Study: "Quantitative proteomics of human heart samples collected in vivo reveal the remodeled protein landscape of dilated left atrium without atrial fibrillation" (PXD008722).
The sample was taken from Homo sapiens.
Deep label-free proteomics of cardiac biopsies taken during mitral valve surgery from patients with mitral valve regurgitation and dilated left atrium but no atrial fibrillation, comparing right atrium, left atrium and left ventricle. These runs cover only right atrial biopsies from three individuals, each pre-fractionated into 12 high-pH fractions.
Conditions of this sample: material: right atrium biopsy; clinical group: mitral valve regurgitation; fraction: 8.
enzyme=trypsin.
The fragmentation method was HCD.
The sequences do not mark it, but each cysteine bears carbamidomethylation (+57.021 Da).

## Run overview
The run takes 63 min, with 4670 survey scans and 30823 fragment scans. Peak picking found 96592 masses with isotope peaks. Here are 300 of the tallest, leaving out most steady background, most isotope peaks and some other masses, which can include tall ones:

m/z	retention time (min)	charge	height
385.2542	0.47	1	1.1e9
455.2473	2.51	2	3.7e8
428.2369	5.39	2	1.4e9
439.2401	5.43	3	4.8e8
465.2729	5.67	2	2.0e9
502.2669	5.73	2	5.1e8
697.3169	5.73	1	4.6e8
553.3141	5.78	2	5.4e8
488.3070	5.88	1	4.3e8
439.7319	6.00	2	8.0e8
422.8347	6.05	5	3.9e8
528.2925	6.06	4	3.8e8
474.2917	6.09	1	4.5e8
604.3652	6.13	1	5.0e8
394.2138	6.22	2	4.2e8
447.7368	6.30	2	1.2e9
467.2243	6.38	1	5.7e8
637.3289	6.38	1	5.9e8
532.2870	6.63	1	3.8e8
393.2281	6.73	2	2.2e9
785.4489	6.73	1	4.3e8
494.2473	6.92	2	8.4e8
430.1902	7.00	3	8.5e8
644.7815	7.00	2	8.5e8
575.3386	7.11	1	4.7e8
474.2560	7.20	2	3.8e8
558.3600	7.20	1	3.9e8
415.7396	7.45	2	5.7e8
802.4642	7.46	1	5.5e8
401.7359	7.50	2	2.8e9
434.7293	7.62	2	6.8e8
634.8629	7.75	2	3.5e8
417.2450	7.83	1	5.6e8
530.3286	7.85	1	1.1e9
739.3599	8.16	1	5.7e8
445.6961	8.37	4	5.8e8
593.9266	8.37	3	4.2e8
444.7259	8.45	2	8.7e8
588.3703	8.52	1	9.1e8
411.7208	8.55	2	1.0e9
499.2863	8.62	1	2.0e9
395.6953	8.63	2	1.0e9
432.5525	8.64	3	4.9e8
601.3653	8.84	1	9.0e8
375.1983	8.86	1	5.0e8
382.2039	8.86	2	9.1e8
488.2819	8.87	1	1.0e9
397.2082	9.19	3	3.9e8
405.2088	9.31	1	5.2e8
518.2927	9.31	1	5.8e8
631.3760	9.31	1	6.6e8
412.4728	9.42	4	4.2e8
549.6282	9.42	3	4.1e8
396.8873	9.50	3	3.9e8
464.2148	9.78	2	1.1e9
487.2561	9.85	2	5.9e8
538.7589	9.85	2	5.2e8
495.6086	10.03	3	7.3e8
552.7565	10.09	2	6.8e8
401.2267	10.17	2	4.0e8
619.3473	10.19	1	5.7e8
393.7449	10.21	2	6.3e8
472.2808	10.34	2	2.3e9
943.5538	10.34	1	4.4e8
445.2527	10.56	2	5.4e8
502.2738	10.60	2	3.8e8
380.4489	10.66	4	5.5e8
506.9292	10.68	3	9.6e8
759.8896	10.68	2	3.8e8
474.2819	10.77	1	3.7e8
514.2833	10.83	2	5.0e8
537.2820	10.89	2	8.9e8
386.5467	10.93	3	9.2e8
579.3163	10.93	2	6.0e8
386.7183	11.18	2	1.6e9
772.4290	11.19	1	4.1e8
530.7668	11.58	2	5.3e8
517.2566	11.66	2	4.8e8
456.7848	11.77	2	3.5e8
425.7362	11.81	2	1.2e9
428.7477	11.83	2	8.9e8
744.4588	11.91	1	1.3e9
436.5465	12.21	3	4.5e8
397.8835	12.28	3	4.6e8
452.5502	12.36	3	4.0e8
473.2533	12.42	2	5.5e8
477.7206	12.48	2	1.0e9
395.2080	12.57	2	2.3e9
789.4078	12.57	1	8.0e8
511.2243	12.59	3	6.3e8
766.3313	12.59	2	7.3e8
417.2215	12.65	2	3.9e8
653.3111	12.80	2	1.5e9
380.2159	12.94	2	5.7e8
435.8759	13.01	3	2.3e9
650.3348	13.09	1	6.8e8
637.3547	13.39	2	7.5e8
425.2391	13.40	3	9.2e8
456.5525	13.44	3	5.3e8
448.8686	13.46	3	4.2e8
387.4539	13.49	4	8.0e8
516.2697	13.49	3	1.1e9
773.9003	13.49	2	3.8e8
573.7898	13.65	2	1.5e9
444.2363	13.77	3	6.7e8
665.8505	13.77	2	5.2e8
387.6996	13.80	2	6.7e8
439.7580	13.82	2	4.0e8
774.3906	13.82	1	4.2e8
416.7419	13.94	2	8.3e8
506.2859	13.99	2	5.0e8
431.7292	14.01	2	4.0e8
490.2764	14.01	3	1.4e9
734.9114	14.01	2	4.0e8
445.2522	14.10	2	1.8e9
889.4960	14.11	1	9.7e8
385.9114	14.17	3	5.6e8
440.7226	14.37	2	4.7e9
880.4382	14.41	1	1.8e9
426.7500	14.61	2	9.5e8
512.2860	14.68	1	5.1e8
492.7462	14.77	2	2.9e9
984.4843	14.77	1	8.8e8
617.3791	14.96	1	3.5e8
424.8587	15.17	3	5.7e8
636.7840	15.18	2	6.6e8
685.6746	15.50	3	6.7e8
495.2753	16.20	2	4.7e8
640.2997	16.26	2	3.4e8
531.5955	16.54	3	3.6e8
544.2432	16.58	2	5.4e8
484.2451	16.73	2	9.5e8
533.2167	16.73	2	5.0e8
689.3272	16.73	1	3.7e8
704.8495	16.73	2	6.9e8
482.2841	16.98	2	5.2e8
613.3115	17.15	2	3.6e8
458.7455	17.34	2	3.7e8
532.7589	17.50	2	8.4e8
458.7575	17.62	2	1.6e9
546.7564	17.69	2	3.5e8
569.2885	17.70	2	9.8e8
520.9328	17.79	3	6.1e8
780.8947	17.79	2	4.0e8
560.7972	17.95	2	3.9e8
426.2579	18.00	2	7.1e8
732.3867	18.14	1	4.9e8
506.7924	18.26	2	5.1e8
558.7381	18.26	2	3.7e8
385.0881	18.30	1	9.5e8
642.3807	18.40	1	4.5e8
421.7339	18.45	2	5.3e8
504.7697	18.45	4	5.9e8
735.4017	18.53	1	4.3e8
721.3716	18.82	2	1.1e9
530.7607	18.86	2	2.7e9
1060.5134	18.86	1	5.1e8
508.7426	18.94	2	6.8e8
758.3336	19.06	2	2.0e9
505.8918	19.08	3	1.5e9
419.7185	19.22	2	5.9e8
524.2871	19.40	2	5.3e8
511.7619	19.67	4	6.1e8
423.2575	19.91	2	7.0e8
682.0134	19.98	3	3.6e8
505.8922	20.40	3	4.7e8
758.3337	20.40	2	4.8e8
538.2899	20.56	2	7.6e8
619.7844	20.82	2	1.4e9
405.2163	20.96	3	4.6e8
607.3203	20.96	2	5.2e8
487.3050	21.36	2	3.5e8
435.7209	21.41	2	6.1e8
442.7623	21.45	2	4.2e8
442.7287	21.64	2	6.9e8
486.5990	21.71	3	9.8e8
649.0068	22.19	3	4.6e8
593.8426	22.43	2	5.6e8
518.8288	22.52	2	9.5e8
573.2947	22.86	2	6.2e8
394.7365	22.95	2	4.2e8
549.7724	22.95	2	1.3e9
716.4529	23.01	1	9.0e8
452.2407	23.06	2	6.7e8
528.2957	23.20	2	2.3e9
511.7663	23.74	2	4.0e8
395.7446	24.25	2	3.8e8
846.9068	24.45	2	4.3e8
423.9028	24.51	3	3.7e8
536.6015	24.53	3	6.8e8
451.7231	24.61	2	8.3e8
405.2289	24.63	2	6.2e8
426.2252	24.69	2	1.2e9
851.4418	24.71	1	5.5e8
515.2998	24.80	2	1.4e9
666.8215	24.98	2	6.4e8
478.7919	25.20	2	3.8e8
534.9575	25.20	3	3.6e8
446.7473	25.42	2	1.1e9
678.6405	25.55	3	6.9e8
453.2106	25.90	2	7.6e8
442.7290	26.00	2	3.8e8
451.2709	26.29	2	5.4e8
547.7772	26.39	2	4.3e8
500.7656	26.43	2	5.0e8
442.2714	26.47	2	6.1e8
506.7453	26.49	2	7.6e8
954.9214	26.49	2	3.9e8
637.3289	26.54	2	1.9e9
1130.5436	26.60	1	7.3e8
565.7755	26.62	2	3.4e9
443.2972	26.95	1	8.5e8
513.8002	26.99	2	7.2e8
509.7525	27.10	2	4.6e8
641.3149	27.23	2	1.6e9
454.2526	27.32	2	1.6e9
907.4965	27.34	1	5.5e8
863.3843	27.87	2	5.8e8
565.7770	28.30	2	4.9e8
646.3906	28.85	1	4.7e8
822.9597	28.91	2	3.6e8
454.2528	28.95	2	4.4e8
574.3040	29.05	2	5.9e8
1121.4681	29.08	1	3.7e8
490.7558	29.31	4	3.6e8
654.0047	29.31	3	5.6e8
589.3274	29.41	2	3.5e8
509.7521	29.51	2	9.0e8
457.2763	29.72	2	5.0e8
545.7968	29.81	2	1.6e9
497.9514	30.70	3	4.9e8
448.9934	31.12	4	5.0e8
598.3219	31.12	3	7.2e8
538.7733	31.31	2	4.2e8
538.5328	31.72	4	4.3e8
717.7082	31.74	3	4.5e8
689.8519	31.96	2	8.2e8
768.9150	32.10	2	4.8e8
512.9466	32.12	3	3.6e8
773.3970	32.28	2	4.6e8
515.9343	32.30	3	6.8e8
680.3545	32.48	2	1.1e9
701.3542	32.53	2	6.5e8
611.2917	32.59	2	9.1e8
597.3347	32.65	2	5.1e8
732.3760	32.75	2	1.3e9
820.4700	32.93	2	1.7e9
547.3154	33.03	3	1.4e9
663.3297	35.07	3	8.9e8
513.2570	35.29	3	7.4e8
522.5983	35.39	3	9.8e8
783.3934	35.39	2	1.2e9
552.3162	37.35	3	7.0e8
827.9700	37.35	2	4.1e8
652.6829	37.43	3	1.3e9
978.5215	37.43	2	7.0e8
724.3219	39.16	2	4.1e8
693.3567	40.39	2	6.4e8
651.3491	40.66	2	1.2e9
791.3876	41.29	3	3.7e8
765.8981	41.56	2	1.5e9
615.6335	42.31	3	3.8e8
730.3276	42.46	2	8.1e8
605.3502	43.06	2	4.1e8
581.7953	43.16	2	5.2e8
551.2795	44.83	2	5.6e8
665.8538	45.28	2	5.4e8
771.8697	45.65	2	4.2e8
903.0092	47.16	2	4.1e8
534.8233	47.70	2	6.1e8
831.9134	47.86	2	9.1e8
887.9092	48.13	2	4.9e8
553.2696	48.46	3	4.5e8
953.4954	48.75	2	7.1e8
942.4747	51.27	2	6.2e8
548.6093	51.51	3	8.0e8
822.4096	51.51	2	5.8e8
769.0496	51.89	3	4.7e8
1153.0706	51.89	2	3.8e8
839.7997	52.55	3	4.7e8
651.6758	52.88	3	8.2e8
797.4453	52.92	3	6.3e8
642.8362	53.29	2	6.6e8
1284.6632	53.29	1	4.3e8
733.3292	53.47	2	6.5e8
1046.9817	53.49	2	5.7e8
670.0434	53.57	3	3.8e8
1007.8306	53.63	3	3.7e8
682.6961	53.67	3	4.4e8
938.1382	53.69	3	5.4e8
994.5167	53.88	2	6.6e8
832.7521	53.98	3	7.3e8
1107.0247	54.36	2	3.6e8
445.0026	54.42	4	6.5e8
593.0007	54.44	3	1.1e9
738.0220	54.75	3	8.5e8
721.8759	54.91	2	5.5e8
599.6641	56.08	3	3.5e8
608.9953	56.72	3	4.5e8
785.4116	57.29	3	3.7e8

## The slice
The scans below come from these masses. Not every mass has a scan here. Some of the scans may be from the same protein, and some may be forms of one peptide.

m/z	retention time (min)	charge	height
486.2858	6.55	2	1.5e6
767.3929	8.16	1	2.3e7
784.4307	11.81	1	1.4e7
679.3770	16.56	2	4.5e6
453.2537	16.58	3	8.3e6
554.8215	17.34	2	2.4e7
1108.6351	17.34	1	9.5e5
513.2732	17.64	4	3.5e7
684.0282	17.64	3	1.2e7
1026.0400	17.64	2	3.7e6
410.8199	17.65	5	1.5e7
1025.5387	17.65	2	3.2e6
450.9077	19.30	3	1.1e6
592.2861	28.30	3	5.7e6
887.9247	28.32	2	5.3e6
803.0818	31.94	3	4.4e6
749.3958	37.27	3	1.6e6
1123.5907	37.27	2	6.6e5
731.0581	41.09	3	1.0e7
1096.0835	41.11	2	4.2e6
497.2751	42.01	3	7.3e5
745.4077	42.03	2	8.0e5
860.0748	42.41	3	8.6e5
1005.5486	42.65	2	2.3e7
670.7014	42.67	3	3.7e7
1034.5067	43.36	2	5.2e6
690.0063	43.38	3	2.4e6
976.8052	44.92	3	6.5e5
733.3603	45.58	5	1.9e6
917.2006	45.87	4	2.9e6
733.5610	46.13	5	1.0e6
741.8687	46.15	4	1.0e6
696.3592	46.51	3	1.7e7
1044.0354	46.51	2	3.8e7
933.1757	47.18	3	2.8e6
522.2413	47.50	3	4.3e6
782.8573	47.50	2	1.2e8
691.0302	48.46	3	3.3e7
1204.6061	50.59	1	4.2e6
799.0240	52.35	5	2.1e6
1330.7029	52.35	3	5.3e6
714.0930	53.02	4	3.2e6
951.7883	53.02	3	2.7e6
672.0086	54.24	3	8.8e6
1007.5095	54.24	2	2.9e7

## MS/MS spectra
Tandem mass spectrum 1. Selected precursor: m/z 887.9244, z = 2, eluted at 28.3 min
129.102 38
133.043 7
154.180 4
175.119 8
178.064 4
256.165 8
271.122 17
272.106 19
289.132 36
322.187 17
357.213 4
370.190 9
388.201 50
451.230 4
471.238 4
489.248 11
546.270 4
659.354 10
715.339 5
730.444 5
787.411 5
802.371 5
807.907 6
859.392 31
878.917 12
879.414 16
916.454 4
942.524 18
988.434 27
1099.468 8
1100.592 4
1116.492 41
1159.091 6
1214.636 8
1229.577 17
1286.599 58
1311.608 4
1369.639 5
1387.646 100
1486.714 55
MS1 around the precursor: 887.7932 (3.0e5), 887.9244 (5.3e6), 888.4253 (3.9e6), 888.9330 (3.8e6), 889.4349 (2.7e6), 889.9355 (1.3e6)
Top hit: CKVTGLQEGSTYEFR (99%)
Source protein: Titin (TTN, Q8WZ42)
Assigned peaks:
y1 175.119
y2 322.187
y3 451.230
y5 715.339
y6 802.371
y7 859.392
y8 988.434
y9 1116.492
y10 1229.577
y11 1286.599
y12 1387.646
y13 1486.714
y14^2 807.907
b2 289.132
b3 388.201
b4 489.248
b5 546.270
b6 659.354
b7 787.411
b8 916.454
y9-NH3 1099.468
y12-H2O 1369.639
b2-H2O 271.122
b2-NH3 272.106
b3-H2O 370.190
b4-H2O 471.238
a1 133.043
precursor-H2O^2 878.917
precursor-NH3^2 879.414

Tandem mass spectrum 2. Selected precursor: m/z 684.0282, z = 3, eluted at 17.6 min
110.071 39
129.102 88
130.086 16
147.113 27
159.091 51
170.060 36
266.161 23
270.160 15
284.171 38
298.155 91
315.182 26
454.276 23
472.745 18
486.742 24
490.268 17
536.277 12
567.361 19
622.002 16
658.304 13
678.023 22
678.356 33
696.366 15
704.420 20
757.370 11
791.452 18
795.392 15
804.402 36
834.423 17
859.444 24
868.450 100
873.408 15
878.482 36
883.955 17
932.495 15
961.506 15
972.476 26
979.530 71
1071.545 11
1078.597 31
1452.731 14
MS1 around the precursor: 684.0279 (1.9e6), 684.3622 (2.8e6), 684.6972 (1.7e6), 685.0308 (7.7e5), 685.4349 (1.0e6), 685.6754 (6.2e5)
Top hit: WKKGEDEVVTSSHLAVHK (99%)
Source protein: Titin (TTN, Q8WZ42)
Assigned peaks:
y1 147.113
y2 284.171
y4 454.276
y5 567.361
y6 704.420
y7 791.452
y8 878.482
y9 979.530
y9^2 490.268
y10 1078.597
y15^2 804.402
y16^2 868.450
y17^2 932.495
y17^3 622.002
b2 315.182
b7 873.408
b8 972.476
b8^2 486.742
b9 1071.545
b9^2 536.277
b15^2 834.423
b16^2 883.955
y1-H2O 129.102
y1-NH3 130.086
y2-H2O 266.161
y15-H2O^2 795.392
y16-H2O^2 859.444
b2-NH3 298.155
precursor-H2O^3 678.023
precursor-NH3^3 678.356
imm(H) 110.071
imm(W) 159.091

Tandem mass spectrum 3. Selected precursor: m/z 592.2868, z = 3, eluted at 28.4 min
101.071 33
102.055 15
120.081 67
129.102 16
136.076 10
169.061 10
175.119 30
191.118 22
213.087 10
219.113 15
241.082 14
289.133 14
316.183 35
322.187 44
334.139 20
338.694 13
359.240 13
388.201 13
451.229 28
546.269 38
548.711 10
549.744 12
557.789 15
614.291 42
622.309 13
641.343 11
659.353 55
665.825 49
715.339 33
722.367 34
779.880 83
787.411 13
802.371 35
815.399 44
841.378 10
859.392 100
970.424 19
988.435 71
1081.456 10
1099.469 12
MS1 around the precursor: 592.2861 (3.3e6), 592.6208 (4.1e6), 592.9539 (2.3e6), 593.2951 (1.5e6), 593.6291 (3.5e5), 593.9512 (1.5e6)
Same neutral mass as scan 1, at another charge and at about the same time. Recurring here: that scan's b7, y1, y2, y3, y5, y6, y7 and y8.
Top hit: CKVTGLQEGSTYEFR (99%)
Source protein: Titin (TTN, Q8WZ42)
Assigned peaks:
y1 175.119
y2 322.187
y3 451.229
y4 614.291
y5 715.339
y6 802.371
y7 859.392
y8 988.435
b2 289.133
b3 388.201
b5 546.269
b6 659.353
b7 787.411
y7-H2O 841.378
y8-H2O 970.424
y9-NH3 1099.469
y9-H2O^2 549.744
b6-H2O 641.343
imm(Q) 101.071
imm(E) 102.055
imm(F) 120.081
imm(Y) 136.076

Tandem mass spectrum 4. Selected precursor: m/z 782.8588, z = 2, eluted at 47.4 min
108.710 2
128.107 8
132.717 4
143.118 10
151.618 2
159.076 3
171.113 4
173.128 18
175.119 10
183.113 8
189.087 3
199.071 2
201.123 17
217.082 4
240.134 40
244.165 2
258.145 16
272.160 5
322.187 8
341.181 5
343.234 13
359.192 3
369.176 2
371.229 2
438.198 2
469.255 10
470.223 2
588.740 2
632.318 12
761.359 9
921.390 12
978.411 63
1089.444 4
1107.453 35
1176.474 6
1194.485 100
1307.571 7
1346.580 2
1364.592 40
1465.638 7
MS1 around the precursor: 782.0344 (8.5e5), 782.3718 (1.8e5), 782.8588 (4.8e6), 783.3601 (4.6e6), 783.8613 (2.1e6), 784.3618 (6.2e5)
Top hit: VTGLSEGCEYFFR (99%)
Source protein: Titin (TTN, Q8WZ42)
Assigned peaks:
y1 175.119
y2 322.187
y3 469.255
y4 632.318
y5 761.359
y6 921.390
y7 978.411
y8 1107.453
y9 1194.485
y10 1307.571
y11 1364.592
y12 1465.638
b2 201.123
b3 258.145
b4 371.229
y8-H2O 1089.444
y9-H2O 1176.474
y9-H2O^2 588.740
y11-H2O 1346.580
b2-H2O 183.113
b3-H2O 240.134
a2 173.128
a4 343.234
int. GL-CO 143.118
int. TG 159.076
int. GL 171.113
int. SE-CO 189.087
int. SE-H2O 199.071
int. SE 217.082
int. TGL 272.160
int. TGLS 359.192

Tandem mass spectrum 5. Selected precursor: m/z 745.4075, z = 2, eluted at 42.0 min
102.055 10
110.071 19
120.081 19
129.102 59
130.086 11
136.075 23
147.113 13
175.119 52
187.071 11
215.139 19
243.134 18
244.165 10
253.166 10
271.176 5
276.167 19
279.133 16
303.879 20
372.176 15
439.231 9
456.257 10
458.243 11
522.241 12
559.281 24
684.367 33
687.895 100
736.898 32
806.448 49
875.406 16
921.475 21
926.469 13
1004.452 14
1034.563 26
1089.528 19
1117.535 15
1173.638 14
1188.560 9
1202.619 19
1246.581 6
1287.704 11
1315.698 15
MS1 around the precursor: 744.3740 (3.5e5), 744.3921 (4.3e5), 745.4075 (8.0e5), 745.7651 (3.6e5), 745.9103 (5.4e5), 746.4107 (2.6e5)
Top hit: DAIRIDGGQYILR (99%)
Source protein: Titin (TTN, Q8WZ42)
Assigned peaks:
y1 175.119
y7 806.448
y8 921.475
y9 1034.563
y12^2 687.895
b2 187.071
b4 456.257
b6 684.367
b9 926.469
b10 1089.528
b11 1202.619
b12 1315.698
y2-NH3 271.176
y10-NH3 1173.638
b4-NH3 439.231
a12 1287.704
precursor-NH3^2 736.898
imm(Y) 136.075

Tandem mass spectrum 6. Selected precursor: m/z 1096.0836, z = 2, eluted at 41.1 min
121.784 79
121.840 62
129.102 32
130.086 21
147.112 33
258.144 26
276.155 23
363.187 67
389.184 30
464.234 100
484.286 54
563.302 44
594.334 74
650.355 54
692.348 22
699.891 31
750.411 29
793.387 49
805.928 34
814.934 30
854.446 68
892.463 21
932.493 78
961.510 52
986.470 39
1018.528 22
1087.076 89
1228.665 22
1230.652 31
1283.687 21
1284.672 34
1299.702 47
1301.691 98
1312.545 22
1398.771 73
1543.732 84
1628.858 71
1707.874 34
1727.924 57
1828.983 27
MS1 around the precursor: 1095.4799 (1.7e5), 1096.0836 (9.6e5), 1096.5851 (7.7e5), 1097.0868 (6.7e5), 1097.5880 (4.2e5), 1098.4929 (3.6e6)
Top hit: VLDRPGPPEGPLAVTEVTSEK (99%)
Source protein: Titin (TTN, Q8WZ42)
Assigned peaks:
y1 147.112
y2 276.155
y3 363.187
y4 464.234
y5 563.302
y6 692.348
y7 793.387
y8 892.463
y12 1230.652
y17 1707.874
y17^2 854.446
y18^2 932.493
b4 484.286
b9 961.510
b10 1018.528
b12 1228.665
b13 1299.702
b13^2 650.355
b14 1398.771
b14^2 699.891
b15^2 750.411
b16 1628.858
b16^2 814.934
b17 1727.924
b18 1828.983
y1-H2O 129.102
y1-NH3 130.086
y2-H2O 258.144
precursor-H2O^2 1087.076

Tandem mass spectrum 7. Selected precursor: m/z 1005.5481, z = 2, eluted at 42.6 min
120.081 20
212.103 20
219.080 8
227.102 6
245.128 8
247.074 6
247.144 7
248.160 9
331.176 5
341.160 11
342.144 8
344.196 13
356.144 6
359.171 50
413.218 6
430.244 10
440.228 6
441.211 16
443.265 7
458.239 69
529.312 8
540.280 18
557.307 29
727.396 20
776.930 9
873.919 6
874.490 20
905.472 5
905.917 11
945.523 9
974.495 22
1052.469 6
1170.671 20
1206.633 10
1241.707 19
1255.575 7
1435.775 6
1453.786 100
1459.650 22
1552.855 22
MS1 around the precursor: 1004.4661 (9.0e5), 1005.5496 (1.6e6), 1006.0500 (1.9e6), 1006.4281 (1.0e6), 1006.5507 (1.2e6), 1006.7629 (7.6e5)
Top hit: NPFVVPDAPKAPEVTTVTK (99%)
Source protein: Titin (TTN, Q8WZ42)
Assigned peaks:
y2 248.160
y8 874.490
y9 945.523
y11 1170.671
y12 1241.707
y14 1453.786
y14^2 727.396
y15 1552.855
y15^2 776.930
b2 212.103
b3 359.171
b4 458.239
b5 557.307
y14-H2O 1435.775
b3-H2O 341.160
b3-NH3 342.144
b4-H2O 440.228
b4-NH3 441.211
b5-NH3 540.280
a3 331.176
a4 430.244
a5 529.312
int. PE 227.102
int. PF 245.128
int. FV 247.144
int. PFV 344.196
int. PFVV 443.265
imm(F) 120.081

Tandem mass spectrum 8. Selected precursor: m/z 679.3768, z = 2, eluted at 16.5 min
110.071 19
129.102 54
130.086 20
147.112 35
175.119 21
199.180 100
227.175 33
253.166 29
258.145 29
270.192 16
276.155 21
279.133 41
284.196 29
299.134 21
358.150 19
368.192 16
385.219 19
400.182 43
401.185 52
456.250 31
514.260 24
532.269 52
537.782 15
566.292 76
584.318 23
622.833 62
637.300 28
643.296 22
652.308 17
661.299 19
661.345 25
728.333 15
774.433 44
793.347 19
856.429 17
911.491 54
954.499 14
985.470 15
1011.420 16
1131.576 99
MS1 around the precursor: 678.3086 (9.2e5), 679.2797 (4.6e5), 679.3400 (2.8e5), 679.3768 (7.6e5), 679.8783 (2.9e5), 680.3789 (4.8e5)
Top hit: IIGYHLEQKEK (99%)
Source protein: Titin (TTN, Q8WZ42)
Assigned peaks:
y1 147.112
y2 276.155
y5 661.345
y6 774.433
y7 911.491
y7^2 456.250
y8^2 537.782
y9 1131.576
y9^2 566.292
y10^2 622.833
b2 227.175
b3 284.196
b5 584.318
b8 954.499
y1-H2O 129.102
y1-NH3 130.086
y2-H2O 258.145
a2 199.180
int. GYH 358.150
imm(H) 110.071

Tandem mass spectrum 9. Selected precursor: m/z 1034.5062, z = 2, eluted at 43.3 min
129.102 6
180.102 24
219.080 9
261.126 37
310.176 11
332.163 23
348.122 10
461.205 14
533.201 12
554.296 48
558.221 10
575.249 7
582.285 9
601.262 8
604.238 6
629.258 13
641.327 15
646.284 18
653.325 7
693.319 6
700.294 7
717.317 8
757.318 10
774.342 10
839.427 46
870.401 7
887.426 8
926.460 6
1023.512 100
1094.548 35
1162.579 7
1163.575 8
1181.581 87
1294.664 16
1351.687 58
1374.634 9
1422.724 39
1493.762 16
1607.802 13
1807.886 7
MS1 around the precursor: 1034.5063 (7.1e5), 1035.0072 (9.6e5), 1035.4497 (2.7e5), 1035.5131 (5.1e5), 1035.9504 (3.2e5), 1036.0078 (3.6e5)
Top hit: IM(ox)AENAAGISAPSPTSPFYK (99%)
Source protein: Titin (TTN, Q8WZ42)
Assigned peaks:
y2 310.176
y4 554.296
y5 641.327
y7 839.427
y8 926.460
y9 1023.512
y10 1094.548
y11 1181.581
y12 1294.664
y13 1351.687
y14 1422.724
y15 1493.762
y16 1607.802
y18 1807.886
b2 261.126
b3 332.163
b4 461.205
b5 575.249
b6 646.284
b7 717.317
b8 774.342
b9 887.426
y1-H2O 129.102
y11-H2O 1163.575
y11-H2O^2 582.285
b5-NH3 558.221
b6-NH3 629.258
b7-CH4SO 653.325
b7-NH3 700.294
b8-NH3 757.318
b9-NH3 870.401
int. M(ox)A 219.080
int. M(ox)AE 348.122
int. PTSPFY 693.319

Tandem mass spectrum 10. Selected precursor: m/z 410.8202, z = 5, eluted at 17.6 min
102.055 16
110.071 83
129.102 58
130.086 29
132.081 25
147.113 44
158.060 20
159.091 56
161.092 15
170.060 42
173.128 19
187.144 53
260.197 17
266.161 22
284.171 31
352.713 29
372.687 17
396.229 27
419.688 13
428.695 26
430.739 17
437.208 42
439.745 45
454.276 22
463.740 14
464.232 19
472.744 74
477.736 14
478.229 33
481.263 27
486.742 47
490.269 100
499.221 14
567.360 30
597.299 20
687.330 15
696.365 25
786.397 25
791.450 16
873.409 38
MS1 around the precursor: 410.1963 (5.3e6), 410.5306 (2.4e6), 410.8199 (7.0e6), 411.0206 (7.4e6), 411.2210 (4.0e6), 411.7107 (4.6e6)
The same neutral mass as scan 2, in a different charge state and at about the same time. Shared peaks include that scan's b7, b8^2, y1, y2, y4, y5, y7 and y9^2.
Top hit: WKKGEDEVVTSSHLAVHK (99%)
Source protein: Titin (TTN, Q8WZ42)
Assigned peaks:
y1 147.113
y2 284.171
y4 454.276
y5 567.360
y6^2 352.713
y7 791.450
y7^2 396.229
y8^2 439.745
y9^2 490.269
b6^2 372.687
b7 873.409
b7^2 437.208
b8^2 486.742
y1-H2O 129.102
y1-NH3 130.086
y2-H2O 266.161
y8-H2O^2 430.739
y9-H2O^2 481.263
b7-NH3^2 428.695
b8-H2O^2 477.736
b8-NH3^2 478.229
imm(E) 102.055
imm(H) 110.071
imm(W) 159.091

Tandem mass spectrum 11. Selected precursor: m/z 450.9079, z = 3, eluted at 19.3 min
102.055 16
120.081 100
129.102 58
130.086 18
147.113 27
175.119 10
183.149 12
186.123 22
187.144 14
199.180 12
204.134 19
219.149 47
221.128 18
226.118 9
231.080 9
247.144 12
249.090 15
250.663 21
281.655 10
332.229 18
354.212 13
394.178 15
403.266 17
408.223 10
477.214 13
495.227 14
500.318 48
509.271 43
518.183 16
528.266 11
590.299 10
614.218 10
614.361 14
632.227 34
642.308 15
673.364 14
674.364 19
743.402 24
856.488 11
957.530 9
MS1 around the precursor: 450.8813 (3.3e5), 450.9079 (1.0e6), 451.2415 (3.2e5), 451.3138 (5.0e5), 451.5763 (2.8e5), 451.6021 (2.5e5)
Top hit: FVM(ox)TIENPAGKK (98%)
Source protein: Titin (TTN, Q8WZ42)
Assigned peaks:
y1 147.113
y3 332.229
y4 403.266
y5 500.318
y5^2 250.663
y6 614.361
y7 743.402
y8 856.488
y9 957.530
b2 247.144
b3 394.178
b4 495.227
y1-H2O 129.102
y1-NH3 130.086
b4-H2O 477.214
b5-H2O 590.299
a2 219.149
int. GK 186.123
int. PAG 226.118
int. M(ox)T-H2O 231.080
int. M(ox)T 249.090
int. PAGK 354.212
imm(E) 102.055
imm(F) 120.081

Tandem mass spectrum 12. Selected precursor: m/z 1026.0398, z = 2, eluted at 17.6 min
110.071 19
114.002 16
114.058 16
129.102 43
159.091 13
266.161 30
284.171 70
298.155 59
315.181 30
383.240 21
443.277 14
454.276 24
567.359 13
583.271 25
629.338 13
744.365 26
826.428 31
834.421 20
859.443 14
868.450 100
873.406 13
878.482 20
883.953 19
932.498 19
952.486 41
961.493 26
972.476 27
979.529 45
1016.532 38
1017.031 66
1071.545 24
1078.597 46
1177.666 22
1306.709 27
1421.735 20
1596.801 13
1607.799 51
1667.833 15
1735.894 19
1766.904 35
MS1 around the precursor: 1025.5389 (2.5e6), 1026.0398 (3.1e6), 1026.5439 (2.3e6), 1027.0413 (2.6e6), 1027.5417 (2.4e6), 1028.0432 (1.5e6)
Top hit: WKKGEDEVVTSSHLAVHK as its M+1 isotope (99%)
Source protein: Titin (TTN, Q8WZ42)
Assigned peaks:
y2 284.171
y3 383.240
y4 454.276
y5 567.359
y8 878.482
y9 979.529
y10 1078.597
y11 1177.666
y12 1306.709
y13 1421.735
y15 1607.799
y16 1735.894
y16^2 868.450
y17^2 932.498
b2 315.181
b3 443.277
b5 629.338
b6 744.365
b7 873.406
b8 972.476
b9 1071.545
b14 1596.801
b15 1667.833
b15^2 834.421
b16 1766.904
b16^2 883.953
b17^2 952.486
y1-H2O 129.102
y2-H2O 266.161
y16-H2O^2 859.443
b2-NH3 298.155
precursor-H2O^2 1016.532
precursor-NH3^2 1017.031
imm(H) 110.071
imm(W) 159.091

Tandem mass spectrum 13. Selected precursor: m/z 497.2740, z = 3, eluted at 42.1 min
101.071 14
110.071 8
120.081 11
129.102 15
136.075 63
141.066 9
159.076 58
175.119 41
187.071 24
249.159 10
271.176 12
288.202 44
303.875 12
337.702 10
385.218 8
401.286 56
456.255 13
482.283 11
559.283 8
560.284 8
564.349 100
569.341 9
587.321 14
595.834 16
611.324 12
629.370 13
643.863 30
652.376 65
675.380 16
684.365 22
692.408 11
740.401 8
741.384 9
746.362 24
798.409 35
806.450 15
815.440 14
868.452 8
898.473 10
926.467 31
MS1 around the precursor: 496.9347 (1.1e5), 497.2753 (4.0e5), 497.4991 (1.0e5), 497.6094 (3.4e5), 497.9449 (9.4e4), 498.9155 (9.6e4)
The same neutral mass as scan 5, in a different charge state and at about the same time. The peaks in common include that scan's b2, b4, b6, b9, y1 and y7.
Top hit: DAIRIDGGQYILR (99%)
Source protein: Titin (TTN, Q8WZ42)
Assigned peaks:
y1 175.119
y2 288.202
y3 401.286
y4 564.349
y5 692.408
y7 806.450
y10^2 595.834
y11^2 652.376
b2 187.071
b4 456.255
b5 569.341
b6 684.365
b7 741.384
b8 798.409
b9 926.467
y2-NH3 271.176
y5-NH3 675.380
y10-NH3^2 587.321
y11-NH3^2 643.863
a2 159.076
a9 898.473
int. RID 385.218
imm(Q) 101.071
imm(Y) 136.075

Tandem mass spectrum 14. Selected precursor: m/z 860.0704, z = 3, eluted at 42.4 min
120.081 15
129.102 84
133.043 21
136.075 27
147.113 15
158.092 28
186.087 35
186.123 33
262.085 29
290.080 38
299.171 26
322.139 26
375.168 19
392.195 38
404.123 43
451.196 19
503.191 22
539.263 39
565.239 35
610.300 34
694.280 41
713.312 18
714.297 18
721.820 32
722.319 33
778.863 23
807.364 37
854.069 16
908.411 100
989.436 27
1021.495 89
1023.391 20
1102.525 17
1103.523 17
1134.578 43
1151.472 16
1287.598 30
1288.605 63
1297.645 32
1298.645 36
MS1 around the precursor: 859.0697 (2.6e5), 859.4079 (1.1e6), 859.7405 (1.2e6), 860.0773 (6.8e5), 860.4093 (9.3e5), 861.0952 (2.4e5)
Top hit: CENVN(deam)KYDAGKYILTLENSCGK as its M+1 isotope (85%)
Source protein: Titin (TTN, Q8WZ42)
Assigned peaks:
y1 147.113
y4 451.196
y5 565.239
y6 694.280
y7 807.364
y8 908.411
y9 1021.495
y10 1134.578
y11 1297.645
b2 290.080
b3 404.123
b4 503.191
b12^2 722.319
y1-H2O 129.102
y2-H2O 186.123
b12-H2O^2 713.312
a1 133.043
a2 262.085
imm(Y) 136.075
y11 M+1 1298.645

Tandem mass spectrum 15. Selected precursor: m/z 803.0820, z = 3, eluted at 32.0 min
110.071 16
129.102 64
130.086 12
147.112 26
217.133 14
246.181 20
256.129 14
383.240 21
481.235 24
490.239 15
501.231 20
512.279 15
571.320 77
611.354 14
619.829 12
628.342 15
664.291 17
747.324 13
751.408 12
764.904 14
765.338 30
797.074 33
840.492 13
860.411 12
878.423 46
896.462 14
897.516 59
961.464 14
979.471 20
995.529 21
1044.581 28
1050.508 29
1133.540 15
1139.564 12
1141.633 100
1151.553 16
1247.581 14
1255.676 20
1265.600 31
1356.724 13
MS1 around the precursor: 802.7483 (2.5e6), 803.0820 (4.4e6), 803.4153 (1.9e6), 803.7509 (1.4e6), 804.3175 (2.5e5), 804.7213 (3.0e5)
Top hit: KDAGEYTITATNPFGTKVEHVK as its M+1 isotope (99%)
Source protein: Titin (TTN, Q8WZ42)
Assigned peaks:
y1 147.112
y2 246.181
y3 383.240
y4 512.279
y5 611.354
y7 840.492
y8 897.516
y9 1044.581
y10 1141.633
y10^2 571.320
y11 1255.676
y11^2 628.342
y12 1356.724
y14^2 764.904
y21^2 1139.564
b5 501.231
b6 664.291
b7 765.338
b8 878.423
b9 979.471
b9^2 490.239
b10 1050.508
b11 1151.553
b12 1265.600
y1-H2O 129.102
y1-NH3 130.086
y11-NH3^2 619.829
b7-H2O 747.324
b8-H2O 860.411
b9-H2O 961.464
b9-H2O^2 481.235
b11-H2O 1133.540
b12-H2O 1247.581
precursor-NH3^3 797.074
imm(H) 110.071

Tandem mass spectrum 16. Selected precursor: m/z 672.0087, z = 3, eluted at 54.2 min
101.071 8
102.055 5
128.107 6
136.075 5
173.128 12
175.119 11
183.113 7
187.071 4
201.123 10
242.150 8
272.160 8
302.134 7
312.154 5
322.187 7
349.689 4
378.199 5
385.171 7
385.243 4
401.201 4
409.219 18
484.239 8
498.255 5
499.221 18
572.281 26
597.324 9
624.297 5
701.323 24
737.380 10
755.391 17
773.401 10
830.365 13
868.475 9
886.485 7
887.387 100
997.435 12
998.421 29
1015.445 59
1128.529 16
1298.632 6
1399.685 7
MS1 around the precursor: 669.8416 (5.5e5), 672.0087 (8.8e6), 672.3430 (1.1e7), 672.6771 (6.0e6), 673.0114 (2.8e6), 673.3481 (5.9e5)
Top hit: VTEATITGLIQGEEYSFR (99%)
Source protein: Titin (TTN, Q8WZ42)
Assigned peaks:
y1 175.119
y2 322.187
y3 409.219
y4 572.281
y5 701.323
y6 830.365
y7 887.387
y8 1015.445
y9 1128.529
y11 1298.632
y12 1399.685
b2 201.123
b4 401.201
b8 773.401
b9 886.485
y8-H2O 997.435
y8-NH3 998.421
y8-H2O^2 499.221
b2-H2O 183.113
b3-H2O 312.154
b5-H2O 484.239
b6-H2O 597.324
b8-H2O 755.391
b9-H2O 868.475
a2 173.128
int. GE 187.071
int. IQ 242.150
int. ITG 272.160
int. TEA 302.134
int. ITGL 385.243
imm(Q) 101.071
imm(E) 102.055
imm(Y) 136.075

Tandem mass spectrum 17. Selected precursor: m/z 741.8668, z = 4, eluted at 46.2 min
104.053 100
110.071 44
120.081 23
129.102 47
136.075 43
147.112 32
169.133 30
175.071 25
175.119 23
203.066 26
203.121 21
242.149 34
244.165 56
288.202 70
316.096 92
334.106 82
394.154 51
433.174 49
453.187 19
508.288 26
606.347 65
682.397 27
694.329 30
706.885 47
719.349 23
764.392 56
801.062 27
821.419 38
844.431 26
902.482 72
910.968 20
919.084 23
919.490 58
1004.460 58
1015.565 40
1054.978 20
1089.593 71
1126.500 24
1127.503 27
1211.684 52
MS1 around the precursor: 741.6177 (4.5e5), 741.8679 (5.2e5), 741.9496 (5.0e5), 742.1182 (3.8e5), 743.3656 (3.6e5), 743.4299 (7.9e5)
Top hit: DSMVIQWHEPVNN(deam)GGSPVIGYHLERK as its M+1 isotope (90%)
Source protein: Titin (TTN, Q8WZ42)
Assigned peaks:
y1 147.112
y5 682.397
y7 902.482
y8 1015.565
y8^2 508.288
y10 1211.684
y10^2 606.347
y13^2 706.885
y14^2 764.392
y15^2 821.419
y22^3 844.431
b2 203.066
b3 334.106
b4 433.174
b9 1126.500
y1-H2O 129.102
y17-NH3^2 910.968
b3-H2O 316.096
a2 175.071
int. IQ 242.149
int. WHE 453.187
imm(M) 104.053
imm(H) 110.071
imm(Y) 136.075
b9 M+1 1127.503

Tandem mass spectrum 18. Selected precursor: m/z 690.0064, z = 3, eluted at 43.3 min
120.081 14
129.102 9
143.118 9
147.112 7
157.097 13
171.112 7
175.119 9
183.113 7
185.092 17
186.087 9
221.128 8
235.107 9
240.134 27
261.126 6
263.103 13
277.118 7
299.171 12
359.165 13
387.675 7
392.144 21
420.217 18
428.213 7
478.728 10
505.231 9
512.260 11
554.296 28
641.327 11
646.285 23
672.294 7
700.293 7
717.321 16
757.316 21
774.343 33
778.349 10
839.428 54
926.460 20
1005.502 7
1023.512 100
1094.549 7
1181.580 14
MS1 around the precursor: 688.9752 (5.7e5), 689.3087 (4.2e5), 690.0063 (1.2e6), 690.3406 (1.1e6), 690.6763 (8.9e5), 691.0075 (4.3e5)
The same neutral mass as scan 9, in a different charge state and at about the same time. Recurring here: that scan's b8, y4, y5, y7, y8, y9, y10 and y11.
Top hit: IM(ox)AENAAGISAPSPTSPFYK (99%)
Source protein: Titin (TTN, Q8WZ42)
Assigned peaks:
y1 147.112
y4 554.296
y5 641.327
y7 839.428
y7^2 420.217
y8 926.460
y9 1023.512
y9^2 512.260
y10 1094.549
y11 1181.580
b2 261.126
b6 646.285
b7 717.321
b8 774.343
y1-H2O 129.102
y9-H2O 1005.502
b7-NH3 700.293
b8-NH3 757.316
int. GI-CO 143.118
int. PS-CO 157.097
int. GI 171.112
int. PS 185.092
int. NA 186.087
imm(F) 120.081

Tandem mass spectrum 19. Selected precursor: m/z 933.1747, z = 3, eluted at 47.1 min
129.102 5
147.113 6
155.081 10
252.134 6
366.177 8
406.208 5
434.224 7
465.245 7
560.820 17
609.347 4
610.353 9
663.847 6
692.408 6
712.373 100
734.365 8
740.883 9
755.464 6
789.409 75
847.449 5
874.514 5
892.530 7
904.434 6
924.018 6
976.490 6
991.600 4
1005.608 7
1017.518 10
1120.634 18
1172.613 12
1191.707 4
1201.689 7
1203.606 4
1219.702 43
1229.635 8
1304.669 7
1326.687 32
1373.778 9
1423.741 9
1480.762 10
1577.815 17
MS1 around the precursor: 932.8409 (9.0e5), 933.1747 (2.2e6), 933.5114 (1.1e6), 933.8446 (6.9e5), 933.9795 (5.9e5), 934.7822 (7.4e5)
Top hit: VEHVKVTVLDVPGPPGPVEISNVSAEK as its M+1 isotope (99%)
Source protein: Titin (TTN, Q8WZ42)
Assigned peaks:
y1 147.113
y4 434.224
y7 734.365
y8 847.449
y9 976.490
y11 1172.613
y12 1229.635
y13 1326.687
y13^2 663.847
y14 1423.741
y14^2 712.373
y15 1480.762
y15^2 740.883
y16 1577.815
y16^2 789.409
b3 366.177
b4 465.245
b6 692.408
b8 892.530
b9 1005.608
b10 1120.634
b10^2 560.820
b11 1219.702
b11^2 610.353
b13 1373.778
y1-H2O 129.102
b8-H2O 874.514
b11-H2O 1201.689
a11 1191.707
int. PG 155.081
int. PGP 252.134
int. PGPPG 406.208

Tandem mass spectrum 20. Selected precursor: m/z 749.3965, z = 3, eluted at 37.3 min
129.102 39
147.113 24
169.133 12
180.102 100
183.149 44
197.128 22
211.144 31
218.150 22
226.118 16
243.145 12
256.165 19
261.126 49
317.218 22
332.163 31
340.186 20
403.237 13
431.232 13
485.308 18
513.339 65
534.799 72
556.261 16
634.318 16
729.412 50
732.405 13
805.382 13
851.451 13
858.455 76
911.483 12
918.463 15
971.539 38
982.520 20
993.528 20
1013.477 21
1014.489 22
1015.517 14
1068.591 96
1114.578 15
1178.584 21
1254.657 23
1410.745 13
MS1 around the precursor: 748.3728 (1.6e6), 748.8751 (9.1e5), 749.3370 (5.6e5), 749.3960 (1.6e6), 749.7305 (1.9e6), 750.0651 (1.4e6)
Top hit: IM(ox)AVNKYGVGEPLESEPVVAK (99%)
Source protein: Titin (TTN, Q8WZ42)
Assigned peaks:
y1 147.113
y2 218.150
y3 317.218
y5 513.339
y7 729.412
y8 858.455
y9 971.539
y10 1068.591
y10^2 534.799
y12 1254.657
y14 1410.745
y16^2 851.451
y19^2 993.528
b2 261.126
b3 332.163
b4 431.232
b11 1178.584
y1-H2O 129.102
b2-CH4SO 197.128
a4 403.237
int. PL-CO 183.149
int. PL 211.144
int. NK 243.145
int. EPL 340.186
int. PLESE 556.261

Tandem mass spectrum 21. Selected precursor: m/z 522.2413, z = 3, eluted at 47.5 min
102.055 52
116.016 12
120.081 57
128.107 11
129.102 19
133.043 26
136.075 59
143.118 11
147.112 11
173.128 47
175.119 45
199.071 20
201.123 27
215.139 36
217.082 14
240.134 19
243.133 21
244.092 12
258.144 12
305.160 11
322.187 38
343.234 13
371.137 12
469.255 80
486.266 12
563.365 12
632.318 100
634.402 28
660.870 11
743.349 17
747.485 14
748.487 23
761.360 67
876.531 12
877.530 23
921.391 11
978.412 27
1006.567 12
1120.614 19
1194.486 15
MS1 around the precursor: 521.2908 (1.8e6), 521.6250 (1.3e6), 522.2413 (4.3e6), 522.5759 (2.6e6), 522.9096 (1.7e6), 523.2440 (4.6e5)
The same neutral mass as scan 4, at another charge and at about the same time. Recurring here: that scan's y1, y2, y3, y4, y5, y6, y7 and y9.
Top hit: VTGLSEGCEYFFR (99%)
Source protein: Titin (TTN, Q8WZ42)
Assigned peaks:
y1 175.119
y2 322.187
y3 469.255
y4 632.318
y5 761.360
y6 921.391
y7 978.412
y9 1194.486
b2 201.123
b3 258.144
y2-NH3 305.160
y5-H2O 743.349
b3-H2O 240.134
a2 173.128
int. SE-H2O 199.071
int. SE 217.082
imm(E) 102.055
imm(F) 120.081
imm(C(cam)) 133.043
imm(Y) 136.075

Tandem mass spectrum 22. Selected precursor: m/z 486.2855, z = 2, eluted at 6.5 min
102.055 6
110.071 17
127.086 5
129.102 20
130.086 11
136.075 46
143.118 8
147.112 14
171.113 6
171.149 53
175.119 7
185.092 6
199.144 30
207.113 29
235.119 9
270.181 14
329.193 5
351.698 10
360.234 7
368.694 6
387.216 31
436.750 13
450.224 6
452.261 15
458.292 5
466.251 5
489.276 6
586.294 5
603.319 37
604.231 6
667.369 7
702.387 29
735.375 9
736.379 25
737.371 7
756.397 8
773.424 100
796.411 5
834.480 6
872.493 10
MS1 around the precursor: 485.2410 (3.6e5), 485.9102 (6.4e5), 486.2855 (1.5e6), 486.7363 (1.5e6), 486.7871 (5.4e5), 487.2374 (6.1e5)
Top hit: VVAVNEKGR (99%)
Source protein: Titin (TTN, Q8WZ42)
Assigned peaks:
y1 175.119
y3 360.234
y4 489.276
y5 603.319
y6 702.387
y6^2 351.698
y7 773.424
y7^2 387.216
y8 872.493
y8^2 436.750
b2 199.144
b3 270.181
y5-NH3 586.294
y7-NH3 756.397
a2 171.149
int. VA-CO 143.118
int. VA 171.113
imm(E) 102.055

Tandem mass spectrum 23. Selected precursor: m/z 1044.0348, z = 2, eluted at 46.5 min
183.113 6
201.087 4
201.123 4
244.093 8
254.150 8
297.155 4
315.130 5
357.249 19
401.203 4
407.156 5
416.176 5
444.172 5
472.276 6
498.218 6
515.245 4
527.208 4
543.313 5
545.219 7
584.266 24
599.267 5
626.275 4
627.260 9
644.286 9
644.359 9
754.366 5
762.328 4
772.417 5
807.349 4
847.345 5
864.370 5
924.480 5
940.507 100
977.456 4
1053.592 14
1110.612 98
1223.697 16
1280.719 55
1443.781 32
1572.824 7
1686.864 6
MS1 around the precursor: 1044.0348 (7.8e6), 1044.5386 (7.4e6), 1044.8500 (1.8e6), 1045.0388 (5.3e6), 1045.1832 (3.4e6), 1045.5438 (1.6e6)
Top hit: VTAENEYGIGLPAQTADPIK (99%)
Source protein: Titin (TTN, Q8WZ42)
Assigned peaks:
y3 357.249
y4 472.276
y5 543.313
y6 644.359
y7 772.417
y9 940.507
y10 1053.592
y11 1110.612
y12 1223.697
y13 1280.719
y14 1443.781
y15 1572.824
y16 1686.864
b2 201.123
b4 401.203
b5 515.245
b6 644.286
b7 807.349
b8 864.370
b9 977.456
b2-H2O 183.113
b3-H2O 254.150
b5-NH3 498.218
b6-H2O 626.275
b6-NH3 627.260
b8-NH3 847.345
int. AE 201.087
int. EN 244.093
int. PAQ 297.155
int. AEN 315.130
int. NEY 407.156
int. TAEN 416.176
int. AENE 444.172
int. PAQTAD 584.266

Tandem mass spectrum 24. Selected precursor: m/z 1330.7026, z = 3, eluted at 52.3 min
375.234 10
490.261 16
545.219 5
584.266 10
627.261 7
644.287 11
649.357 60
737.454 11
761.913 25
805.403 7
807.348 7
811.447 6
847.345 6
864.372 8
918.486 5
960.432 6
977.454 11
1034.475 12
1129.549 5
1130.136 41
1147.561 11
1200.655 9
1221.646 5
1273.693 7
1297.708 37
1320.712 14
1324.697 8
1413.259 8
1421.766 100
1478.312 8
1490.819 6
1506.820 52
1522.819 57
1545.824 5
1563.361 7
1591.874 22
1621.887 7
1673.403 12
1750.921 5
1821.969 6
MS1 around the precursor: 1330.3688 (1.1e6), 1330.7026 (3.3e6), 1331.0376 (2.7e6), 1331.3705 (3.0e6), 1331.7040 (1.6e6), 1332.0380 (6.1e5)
Top hit: VTAENEYGIGLPAQTADPIKVAEVPQPPGKITVDDVTR as its M+1 isotope (90%)
Source protein: Titin (TTN, Q8WZ42)
Assigned peaks:
y3 375.234
y4 490.261
y7 805.403
y8 918.486
y11 1200.655
y12 1297.708
y12^2 649.357
y14 1522.819
y14^2 761.913
y15 1621.887
y15^2 811.447
y16 1750.921
y17 1821.969
y21^2 1130.136
y24^2 1273.693
y27^2 1421.766
y28^2 1478.312
y29^2 1506.820
y30^2 1563.361
y31^2 1591.874
y32^2 1673.403
b6 644.287
b7 807.348
b8 864.372
b9 977.454
b10 1034.475
b11 1147.561
y27-NH3^2 1413.259
b6-NH3 627.261
b8-NH3 847.345
b9-NH3 960.432
b11-H2O 1129.549
precursor-NH3^3 1324.697
int. PAQTAD 584.266

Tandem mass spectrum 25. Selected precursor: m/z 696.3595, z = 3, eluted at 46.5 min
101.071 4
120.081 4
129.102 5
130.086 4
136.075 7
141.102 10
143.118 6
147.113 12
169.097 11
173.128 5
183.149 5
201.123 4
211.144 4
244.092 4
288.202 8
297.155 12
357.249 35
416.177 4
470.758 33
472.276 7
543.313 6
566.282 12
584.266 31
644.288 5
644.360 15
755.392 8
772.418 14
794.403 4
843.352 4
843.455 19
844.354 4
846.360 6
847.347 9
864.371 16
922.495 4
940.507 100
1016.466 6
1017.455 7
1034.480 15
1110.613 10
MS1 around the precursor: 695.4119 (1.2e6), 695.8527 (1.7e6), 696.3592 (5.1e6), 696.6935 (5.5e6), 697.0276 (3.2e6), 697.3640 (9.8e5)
The same neutral mass as scan 23, at another charge and at about the same time. Recurring here: that scan's b8, y3, y4, y5, y6, y7, y9 and y11.
Top hit: VTAENEYGIGLPAQTADPIK (99%)
Source protein: Titin (TTN, Q8WZ42)
Assigned peaks:
y1 147.113
y3 357.249
y4 472.276
y5 543.313
y6 644.360
y7 772.418
y8 843.455
y9 940.507
y9^2 470.758
y11 1110.613
b2 201.123
b6 644.288
b8 864.371
b10 1034.480
y1-H2O 129.102
y1-NH3 130.086
y7-NH3 755.392
y9-H2O 922.495
b8-H2O 846.360
b8-NH3 847.347
b10-H2O 1016.466
b10-NH3 1017.455
a2 173.128
int. PA-CO 141.102
int. PA 169.097
int. LP-CO 183.149
int. LP 211.144
int. EN 244.092
int. PAQ 297.155
int. TAEN 416.177
int. PAQTAD 584.266
imm(Q) 101.071
imm(Y) 136.075

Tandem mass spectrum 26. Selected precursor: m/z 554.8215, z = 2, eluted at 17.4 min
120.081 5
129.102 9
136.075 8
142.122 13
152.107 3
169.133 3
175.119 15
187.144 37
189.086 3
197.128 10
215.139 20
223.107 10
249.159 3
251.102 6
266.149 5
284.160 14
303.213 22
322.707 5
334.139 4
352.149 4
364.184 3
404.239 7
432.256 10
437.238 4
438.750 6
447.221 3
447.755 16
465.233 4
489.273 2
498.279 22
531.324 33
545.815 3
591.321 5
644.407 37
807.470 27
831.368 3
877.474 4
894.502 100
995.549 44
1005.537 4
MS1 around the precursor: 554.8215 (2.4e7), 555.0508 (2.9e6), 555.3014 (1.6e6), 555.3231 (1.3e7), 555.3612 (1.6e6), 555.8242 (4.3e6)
Top hit: ITSYIVEKR (99%)
Source protein: Titin (TTN, Q8WZ42)
Assigned peaks:
y1 175.119
y2 303.213
y3 432.256
y4 531.324
y5 644.407
y5^2 322.707
y6 807.470
y6^2 404.239
y7 894.502
y7^2 447.755
y8 995.549
y8^2 498.279
b2 215.139
b4 465.233
y7-NH3 877.474
y7-H2O^2 438.750
y8-H2O^2 489.273
b2-H2O 197.128
b3-H2O 284.160
b4-H2O 447.221
a2 187.144
a4 437.238
precursor-H2O^2 545.815
int. TS 189.086
int. SY-CO 223.107
int. SY 251.102
int. TSY-H2O 334.139
int. TSY 352.149
int. SYI 364.184
imm(Y) 136.075

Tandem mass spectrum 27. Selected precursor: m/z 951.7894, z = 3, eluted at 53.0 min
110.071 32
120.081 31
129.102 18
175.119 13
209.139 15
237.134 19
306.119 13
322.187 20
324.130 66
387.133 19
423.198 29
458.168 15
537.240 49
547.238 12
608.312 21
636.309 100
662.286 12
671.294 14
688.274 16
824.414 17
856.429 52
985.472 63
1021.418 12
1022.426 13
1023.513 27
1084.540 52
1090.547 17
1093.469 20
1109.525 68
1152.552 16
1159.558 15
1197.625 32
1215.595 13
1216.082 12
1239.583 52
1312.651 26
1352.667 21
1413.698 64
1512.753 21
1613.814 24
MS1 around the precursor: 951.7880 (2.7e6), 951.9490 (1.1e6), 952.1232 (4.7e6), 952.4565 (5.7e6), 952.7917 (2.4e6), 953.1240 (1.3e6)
Top hit: AN(deam)HVNVPECAFTVTDLVEGGKYEFR (95%)
Source protein: Titin (TTN, Q8WZ42)
Assigned peaks:
y1 175.119
y2 322.187
y7 856.429
y8 985.472
y9 1084.540
y10 1197.625
y11 1312.651
y12 1413.698
y13 1512.753
y14 1613.814
y19^2 1109.525
y21^2 1216.082
b3 324.130
b4 423.198
b5 537.240
b6 636.309
b9 1022.426
b10 1093.469
b10^2 547.238
b12^2 671.294
b3-H2O 306.119
b12-H2O^2 662.286
a6 608.312
int. HV-CO 209.139
int. HV 237.134
int. PEC 387.133
int. PECA 458.168
imm(H) 110.071
imm(F) 120.081

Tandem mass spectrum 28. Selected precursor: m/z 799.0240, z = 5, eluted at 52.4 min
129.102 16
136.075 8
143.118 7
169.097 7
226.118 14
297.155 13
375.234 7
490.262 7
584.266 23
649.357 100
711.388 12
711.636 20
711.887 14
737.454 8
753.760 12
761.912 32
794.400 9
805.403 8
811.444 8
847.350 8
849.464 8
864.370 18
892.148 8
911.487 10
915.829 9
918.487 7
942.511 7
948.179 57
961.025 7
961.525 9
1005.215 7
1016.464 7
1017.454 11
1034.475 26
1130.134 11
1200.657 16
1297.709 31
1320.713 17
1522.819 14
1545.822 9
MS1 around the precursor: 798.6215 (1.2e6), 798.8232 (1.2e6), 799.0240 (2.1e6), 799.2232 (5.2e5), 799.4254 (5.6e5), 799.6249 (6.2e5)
Top hit: VTAENEYGIGLPAQTADPIKVAEVPQPPGKITVDDVTR as its M+2 isotope (90%)
Source protein: Titin (TTN, Q8WZ42)
Assigned peaks:
y3 375.234
y4 490.262
y7 805.403
y8 918.487
y11 1200.657
y12 1297.709
y12^2 649.357
y14 1522.819
y14^2 761.912
y15^2 811.444
y17^2 911.487
y18^2 961.025
y21^2 1130.134
y21^3 753.760
y24^3 849.464
y25^3 892.148
y26^3 915.829
y27^3 948.179
b8 864.370
b10 1034.475
b8-NH3 847.350
b10-H2O 1016.464
b10-NH3 1017.454
int. PA 169.097
int. PQ 226.118
int. PAQ 297.155
int. PAQTAD 584.266
imm(Y) 136.075
y18^2 M+1 961.525

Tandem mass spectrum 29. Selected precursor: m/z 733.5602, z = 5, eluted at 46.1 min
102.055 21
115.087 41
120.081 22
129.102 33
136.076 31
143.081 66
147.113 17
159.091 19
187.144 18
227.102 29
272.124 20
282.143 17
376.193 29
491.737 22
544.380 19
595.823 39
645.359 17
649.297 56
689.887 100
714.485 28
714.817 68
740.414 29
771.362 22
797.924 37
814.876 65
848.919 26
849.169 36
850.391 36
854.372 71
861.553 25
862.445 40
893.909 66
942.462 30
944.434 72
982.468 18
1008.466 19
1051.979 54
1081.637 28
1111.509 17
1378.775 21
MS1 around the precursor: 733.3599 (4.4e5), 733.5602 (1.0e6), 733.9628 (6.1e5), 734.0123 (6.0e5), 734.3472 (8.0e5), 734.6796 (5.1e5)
Top hit: AAEPPSPPGKVTLTDVSQTSASLMWEKPEHDGGSR as its M+1 isotope (90%)
Source protein: Titin (TTN, Q8WZ42)
Assigned peaks:
y4 376.193
y8 854.372
y9 982.468
y9^2 491.737
y10 1111.509
y11^2 649.297
y12^2 714.817
y13^2 771.362
y14^2 814.876
y15^2 850.391
y16^2 893.909
y17^2 944.434
y18^2 1008.466
y19^2 1051.979
b2 143.081
b3 272.124
a2 115.087
int. EP 227.102
int. PPS 282.143
imm(E) 102.055
imm(W) 159.091

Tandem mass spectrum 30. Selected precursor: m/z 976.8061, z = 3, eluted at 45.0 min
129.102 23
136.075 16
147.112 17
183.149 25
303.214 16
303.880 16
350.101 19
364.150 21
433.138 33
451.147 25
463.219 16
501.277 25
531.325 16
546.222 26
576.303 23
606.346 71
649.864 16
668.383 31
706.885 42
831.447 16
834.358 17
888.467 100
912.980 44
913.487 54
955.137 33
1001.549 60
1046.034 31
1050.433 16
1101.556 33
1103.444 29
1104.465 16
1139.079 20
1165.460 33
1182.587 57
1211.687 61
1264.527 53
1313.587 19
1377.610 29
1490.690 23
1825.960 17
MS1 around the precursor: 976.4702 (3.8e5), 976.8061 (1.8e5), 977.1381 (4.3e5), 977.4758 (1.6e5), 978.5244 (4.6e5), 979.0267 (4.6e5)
Top hit: DSM(ox)TISWHEPLSDGGSPILGYHVERK as its M+1 isotope (99%)
Source protein: Titin (TTN, Q8WZ42)
Assigned peaks:
y1 147.112
y2 303.214
y4 531.325
y5 668.383
y6 831.447
y7 888.467
y8 1001.549
y8^2 501.277
y10 1211.687
y10^2 606.346
y11^2 649.864
y13^2 706.885
y17^2 912.980
y19^2 1046.034
y20^2 1139.079
y21^2 1182.587
b3 350.101
b4 451.147
b9 1103.444
b11 1313.587
y1-H2O 129.102
b4-H2O 433.138
b5-H2O 546.222
precursor-CH4SO^3 955.137
imm(Y) 136.075
y17^2 M+1 913.487

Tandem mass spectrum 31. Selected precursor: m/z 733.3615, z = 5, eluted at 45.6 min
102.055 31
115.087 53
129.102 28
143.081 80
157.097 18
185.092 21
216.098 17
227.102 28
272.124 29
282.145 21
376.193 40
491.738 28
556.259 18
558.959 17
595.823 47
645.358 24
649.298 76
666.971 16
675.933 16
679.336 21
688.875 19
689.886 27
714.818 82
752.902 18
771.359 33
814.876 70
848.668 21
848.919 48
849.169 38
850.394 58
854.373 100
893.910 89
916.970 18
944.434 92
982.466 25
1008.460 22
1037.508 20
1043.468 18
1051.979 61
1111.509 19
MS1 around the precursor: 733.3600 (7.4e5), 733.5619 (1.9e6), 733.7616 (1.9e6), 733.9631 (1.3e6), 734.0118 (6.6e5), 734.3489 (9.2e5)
Top hit: AAEPPSPPGKVTLTDVSQTSASLMWEKPEHDGGSR (90%)
Source protein: Titin (TTN, Q8WZ42)
Assigned peaks:
y4 376.193
y8 854.373
y9 982.466
y9^2 491.738
y10 1111.509
y10^2 556.259
y11^2 649.298
y12^2 714.818
y13^2 771.359
y14^2 814.876
y15^2 850.394
y16^2 893.910
y17^2 944.434
y18^2 1008.460
y19^2 1051.979
y29^3 1037.508
b2 143.081
b3 272.124
y19-NH3^2 1043.468
a2 115.087
int. PS-CO 157.097
int. PS 185.092
int. SQ 216.098
int. EP 227.102
int. PPS 282.145
imm(E) 102.055

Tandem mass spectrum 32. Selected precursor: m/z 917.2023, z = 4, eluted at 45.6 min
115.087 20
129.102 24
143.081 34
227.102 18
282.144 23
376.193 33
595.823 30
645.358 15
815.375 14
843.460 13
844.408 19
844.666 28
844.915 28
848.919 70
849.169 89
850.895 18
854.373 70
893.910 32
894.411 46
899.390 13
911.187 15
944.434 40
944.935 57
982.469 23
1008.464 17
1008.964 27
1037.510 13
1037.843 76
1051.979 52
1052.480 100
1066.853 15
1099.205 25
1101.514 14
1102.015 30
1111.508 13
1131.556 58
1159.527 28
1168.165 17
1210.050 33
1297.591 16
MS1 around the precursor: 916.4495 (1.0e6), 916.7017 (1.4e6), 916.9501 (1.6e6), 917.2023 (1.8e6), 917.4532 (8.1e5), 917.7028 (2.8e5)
Top hit: AAEPPSPPGKVTLTDVSQTSASLMWEKPEHDGGSR as its M+3 isotope (90%)
Source protein: Titin (TTN, Q8WZ42)
Assigned peaks:
y4 376.193
y8 854.373
y9 982.469
y10 1111.508
y11 1297.591
y16^2 893.910
y17^2 944.434
y18^2 1008.464
y19^2 1051.979
y20^2 1101.514
y29^3 1037.510
b2 143.081
a2 115.087
int. PPS 282.144
y16^2 M+1 894.411
y17^2 M+1 944.935
y18^2 M+1 1008.964
y29^3 M+1 1037.843
y19^2 M+1 1052.480
y20^2 M+1 1102.015

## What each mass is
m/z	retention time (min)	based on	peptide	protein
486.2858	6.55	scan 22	VVAVNEKGR	TTN
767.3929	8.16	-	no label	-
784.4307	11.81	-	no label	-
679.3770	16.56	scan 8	IIGYHLEQKEK	TTN
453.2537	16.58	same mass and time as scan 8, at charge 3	IIGYHLEQKEK	TTN
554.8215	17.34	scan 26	ITSYIVEKR	TTN
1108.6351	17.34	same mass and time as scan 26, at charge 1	ITSYIVEKR	TTN
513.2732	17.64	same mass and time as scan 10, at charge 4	WKKGEDEVVTSSHLAVHK	TTN
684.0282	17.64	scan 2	WKKGEDEVVTSSHLAVHK	TTN
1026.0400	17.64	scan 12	WKKGEDEVVTSSHLAVHK as its M+1 isotope	TTN
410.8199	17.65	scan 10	WKKGEDEVVTSSHLAVHK	TTN
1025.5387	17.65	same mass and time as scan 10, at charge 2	WKKGEDEVVTSSHLAVHK	TTN
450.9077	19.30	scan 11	FVM(ox)TIENPAGKK	TTN
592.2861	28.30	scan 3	CKVTGLQEGSTYEFR	TTN
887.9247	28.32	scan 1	CKVTGLQEGSTYEFR	TTN
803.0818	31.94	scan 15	KDAGEYTITATNPFGTKVEHVK as its M+1 isotope	TTN
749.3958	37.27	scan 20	IM(ox)AVNKYGVGEPLESEPVVAK	TTN
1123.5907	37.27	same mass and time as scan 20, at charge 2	IM(ox)AVNKYGVGEPLESEPVVAK	TTN
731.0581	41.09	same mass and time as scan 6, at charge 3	VLDRPGPPEGPLAVTEVTSEK	TTN
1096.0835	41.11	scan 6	VLDRPGPPEGPLAVTEVTSEK	TTN
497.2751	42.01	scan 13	DAIRIDGGQYILR	TTN
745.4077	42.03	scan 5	DAIRIDGGQYILR	TTN
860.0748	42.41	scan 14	CENVN(deam)KYDAGKYILTLENSCGK as its M+1 isotope	TTN
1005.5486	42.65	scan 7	NPFVVPDAPKAPEVTTVTK	TTN
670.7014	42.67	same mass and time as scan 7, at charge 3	NPFVVPDAPKAPEVTTVTK	TTN
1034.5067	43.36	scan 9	IM(ox)AENAAGISAPSPTSPFYK	TTN
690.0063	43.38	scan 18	IM(ox)AENAAGISAPSPTSPFYK	TTN
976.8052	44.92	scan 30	DSM(ox)TISWHEPLSDGGSPILGYHVERK as its M+1 isotope	TTN
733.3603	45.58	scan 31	AAEPPSPPGKVTLTDVSQTSASLMWEKPEHDGGSR	TTN
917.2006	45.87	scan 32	AAEPPSPPGKVTLTDVSQTSASLMWEKPEHDGGSR as its M+3 isotope	TTN
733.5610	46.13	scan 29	AAEPPSPPGKVTLTDVSQTSASLMWEKPEHDGGSR as its M+1 isotope	TTN
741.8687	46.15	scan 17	DSMVIQWHEPVNN(deam)GGSPVIGYHLERK as its M+1 isotope	TTN
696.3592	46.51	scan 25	VTAENEYGIGLPAQTADPIK	TTN
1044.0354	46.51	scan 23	VTAENEYGIGLPAQTADPIK	TTN
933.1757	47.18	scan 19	VEHVKVTVLDVPGPPGPVEISNVSAEK as its M+1 isotope	TTN
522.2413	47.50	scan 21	VTGLSEGCEYFFR	TTN
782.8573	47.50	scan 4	VTGLSEGCEYFFR	TTN
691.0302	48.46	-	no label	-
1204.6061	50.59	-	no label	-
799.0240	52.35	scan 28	VTAENEYGIGLPAQTADPIKVAEVPQPPGKITVDDVTR as its M+2 isotope	TTN
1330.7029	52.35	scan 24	VTAENEYGIGLPAQTADPIKVAEVPQPPGKITVDDVTR as its M+1 isotope	TTN
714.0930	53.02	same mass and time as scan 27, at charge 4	AN(deam)HVNVPECAFTVTDLVEGGKYEFR	TTN
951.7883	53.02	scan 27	AN(deam)HVNVPECAFTVTDLVEGGKYEFR	TTN
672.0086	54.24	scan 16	VTEATITGLIQGEEYSFR	TTN
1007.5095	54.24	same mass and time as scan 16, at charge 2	VTEATITGLIQGEEYSFR	TTN

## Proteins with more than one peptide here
- Scans 1, 2, 3, 4, 5, 6, 7, 8, 9, 10, 11, 12, 13, 14, 15, 16, 17, 18, 19, 20, 21, 22, 23, 24, 25, 26, 27, 28, 29, 30, 31 and 32: 22 peptides of Titin (TTN, Q8WZ42). These scans cover residues 19859-19876, 20680-20701, 21250-21274, 21372-21415, 21558-21572, 21772-21783, 21855-21867, 22200-22225, 22315-22323, 22478-22498, 22656-22675, 23030-23047, 23638-23677, 24034-24071, 24130-24138, 24364-24389, 24614-24626, 25136-25170 and 25463-25473 of its 34350 residues.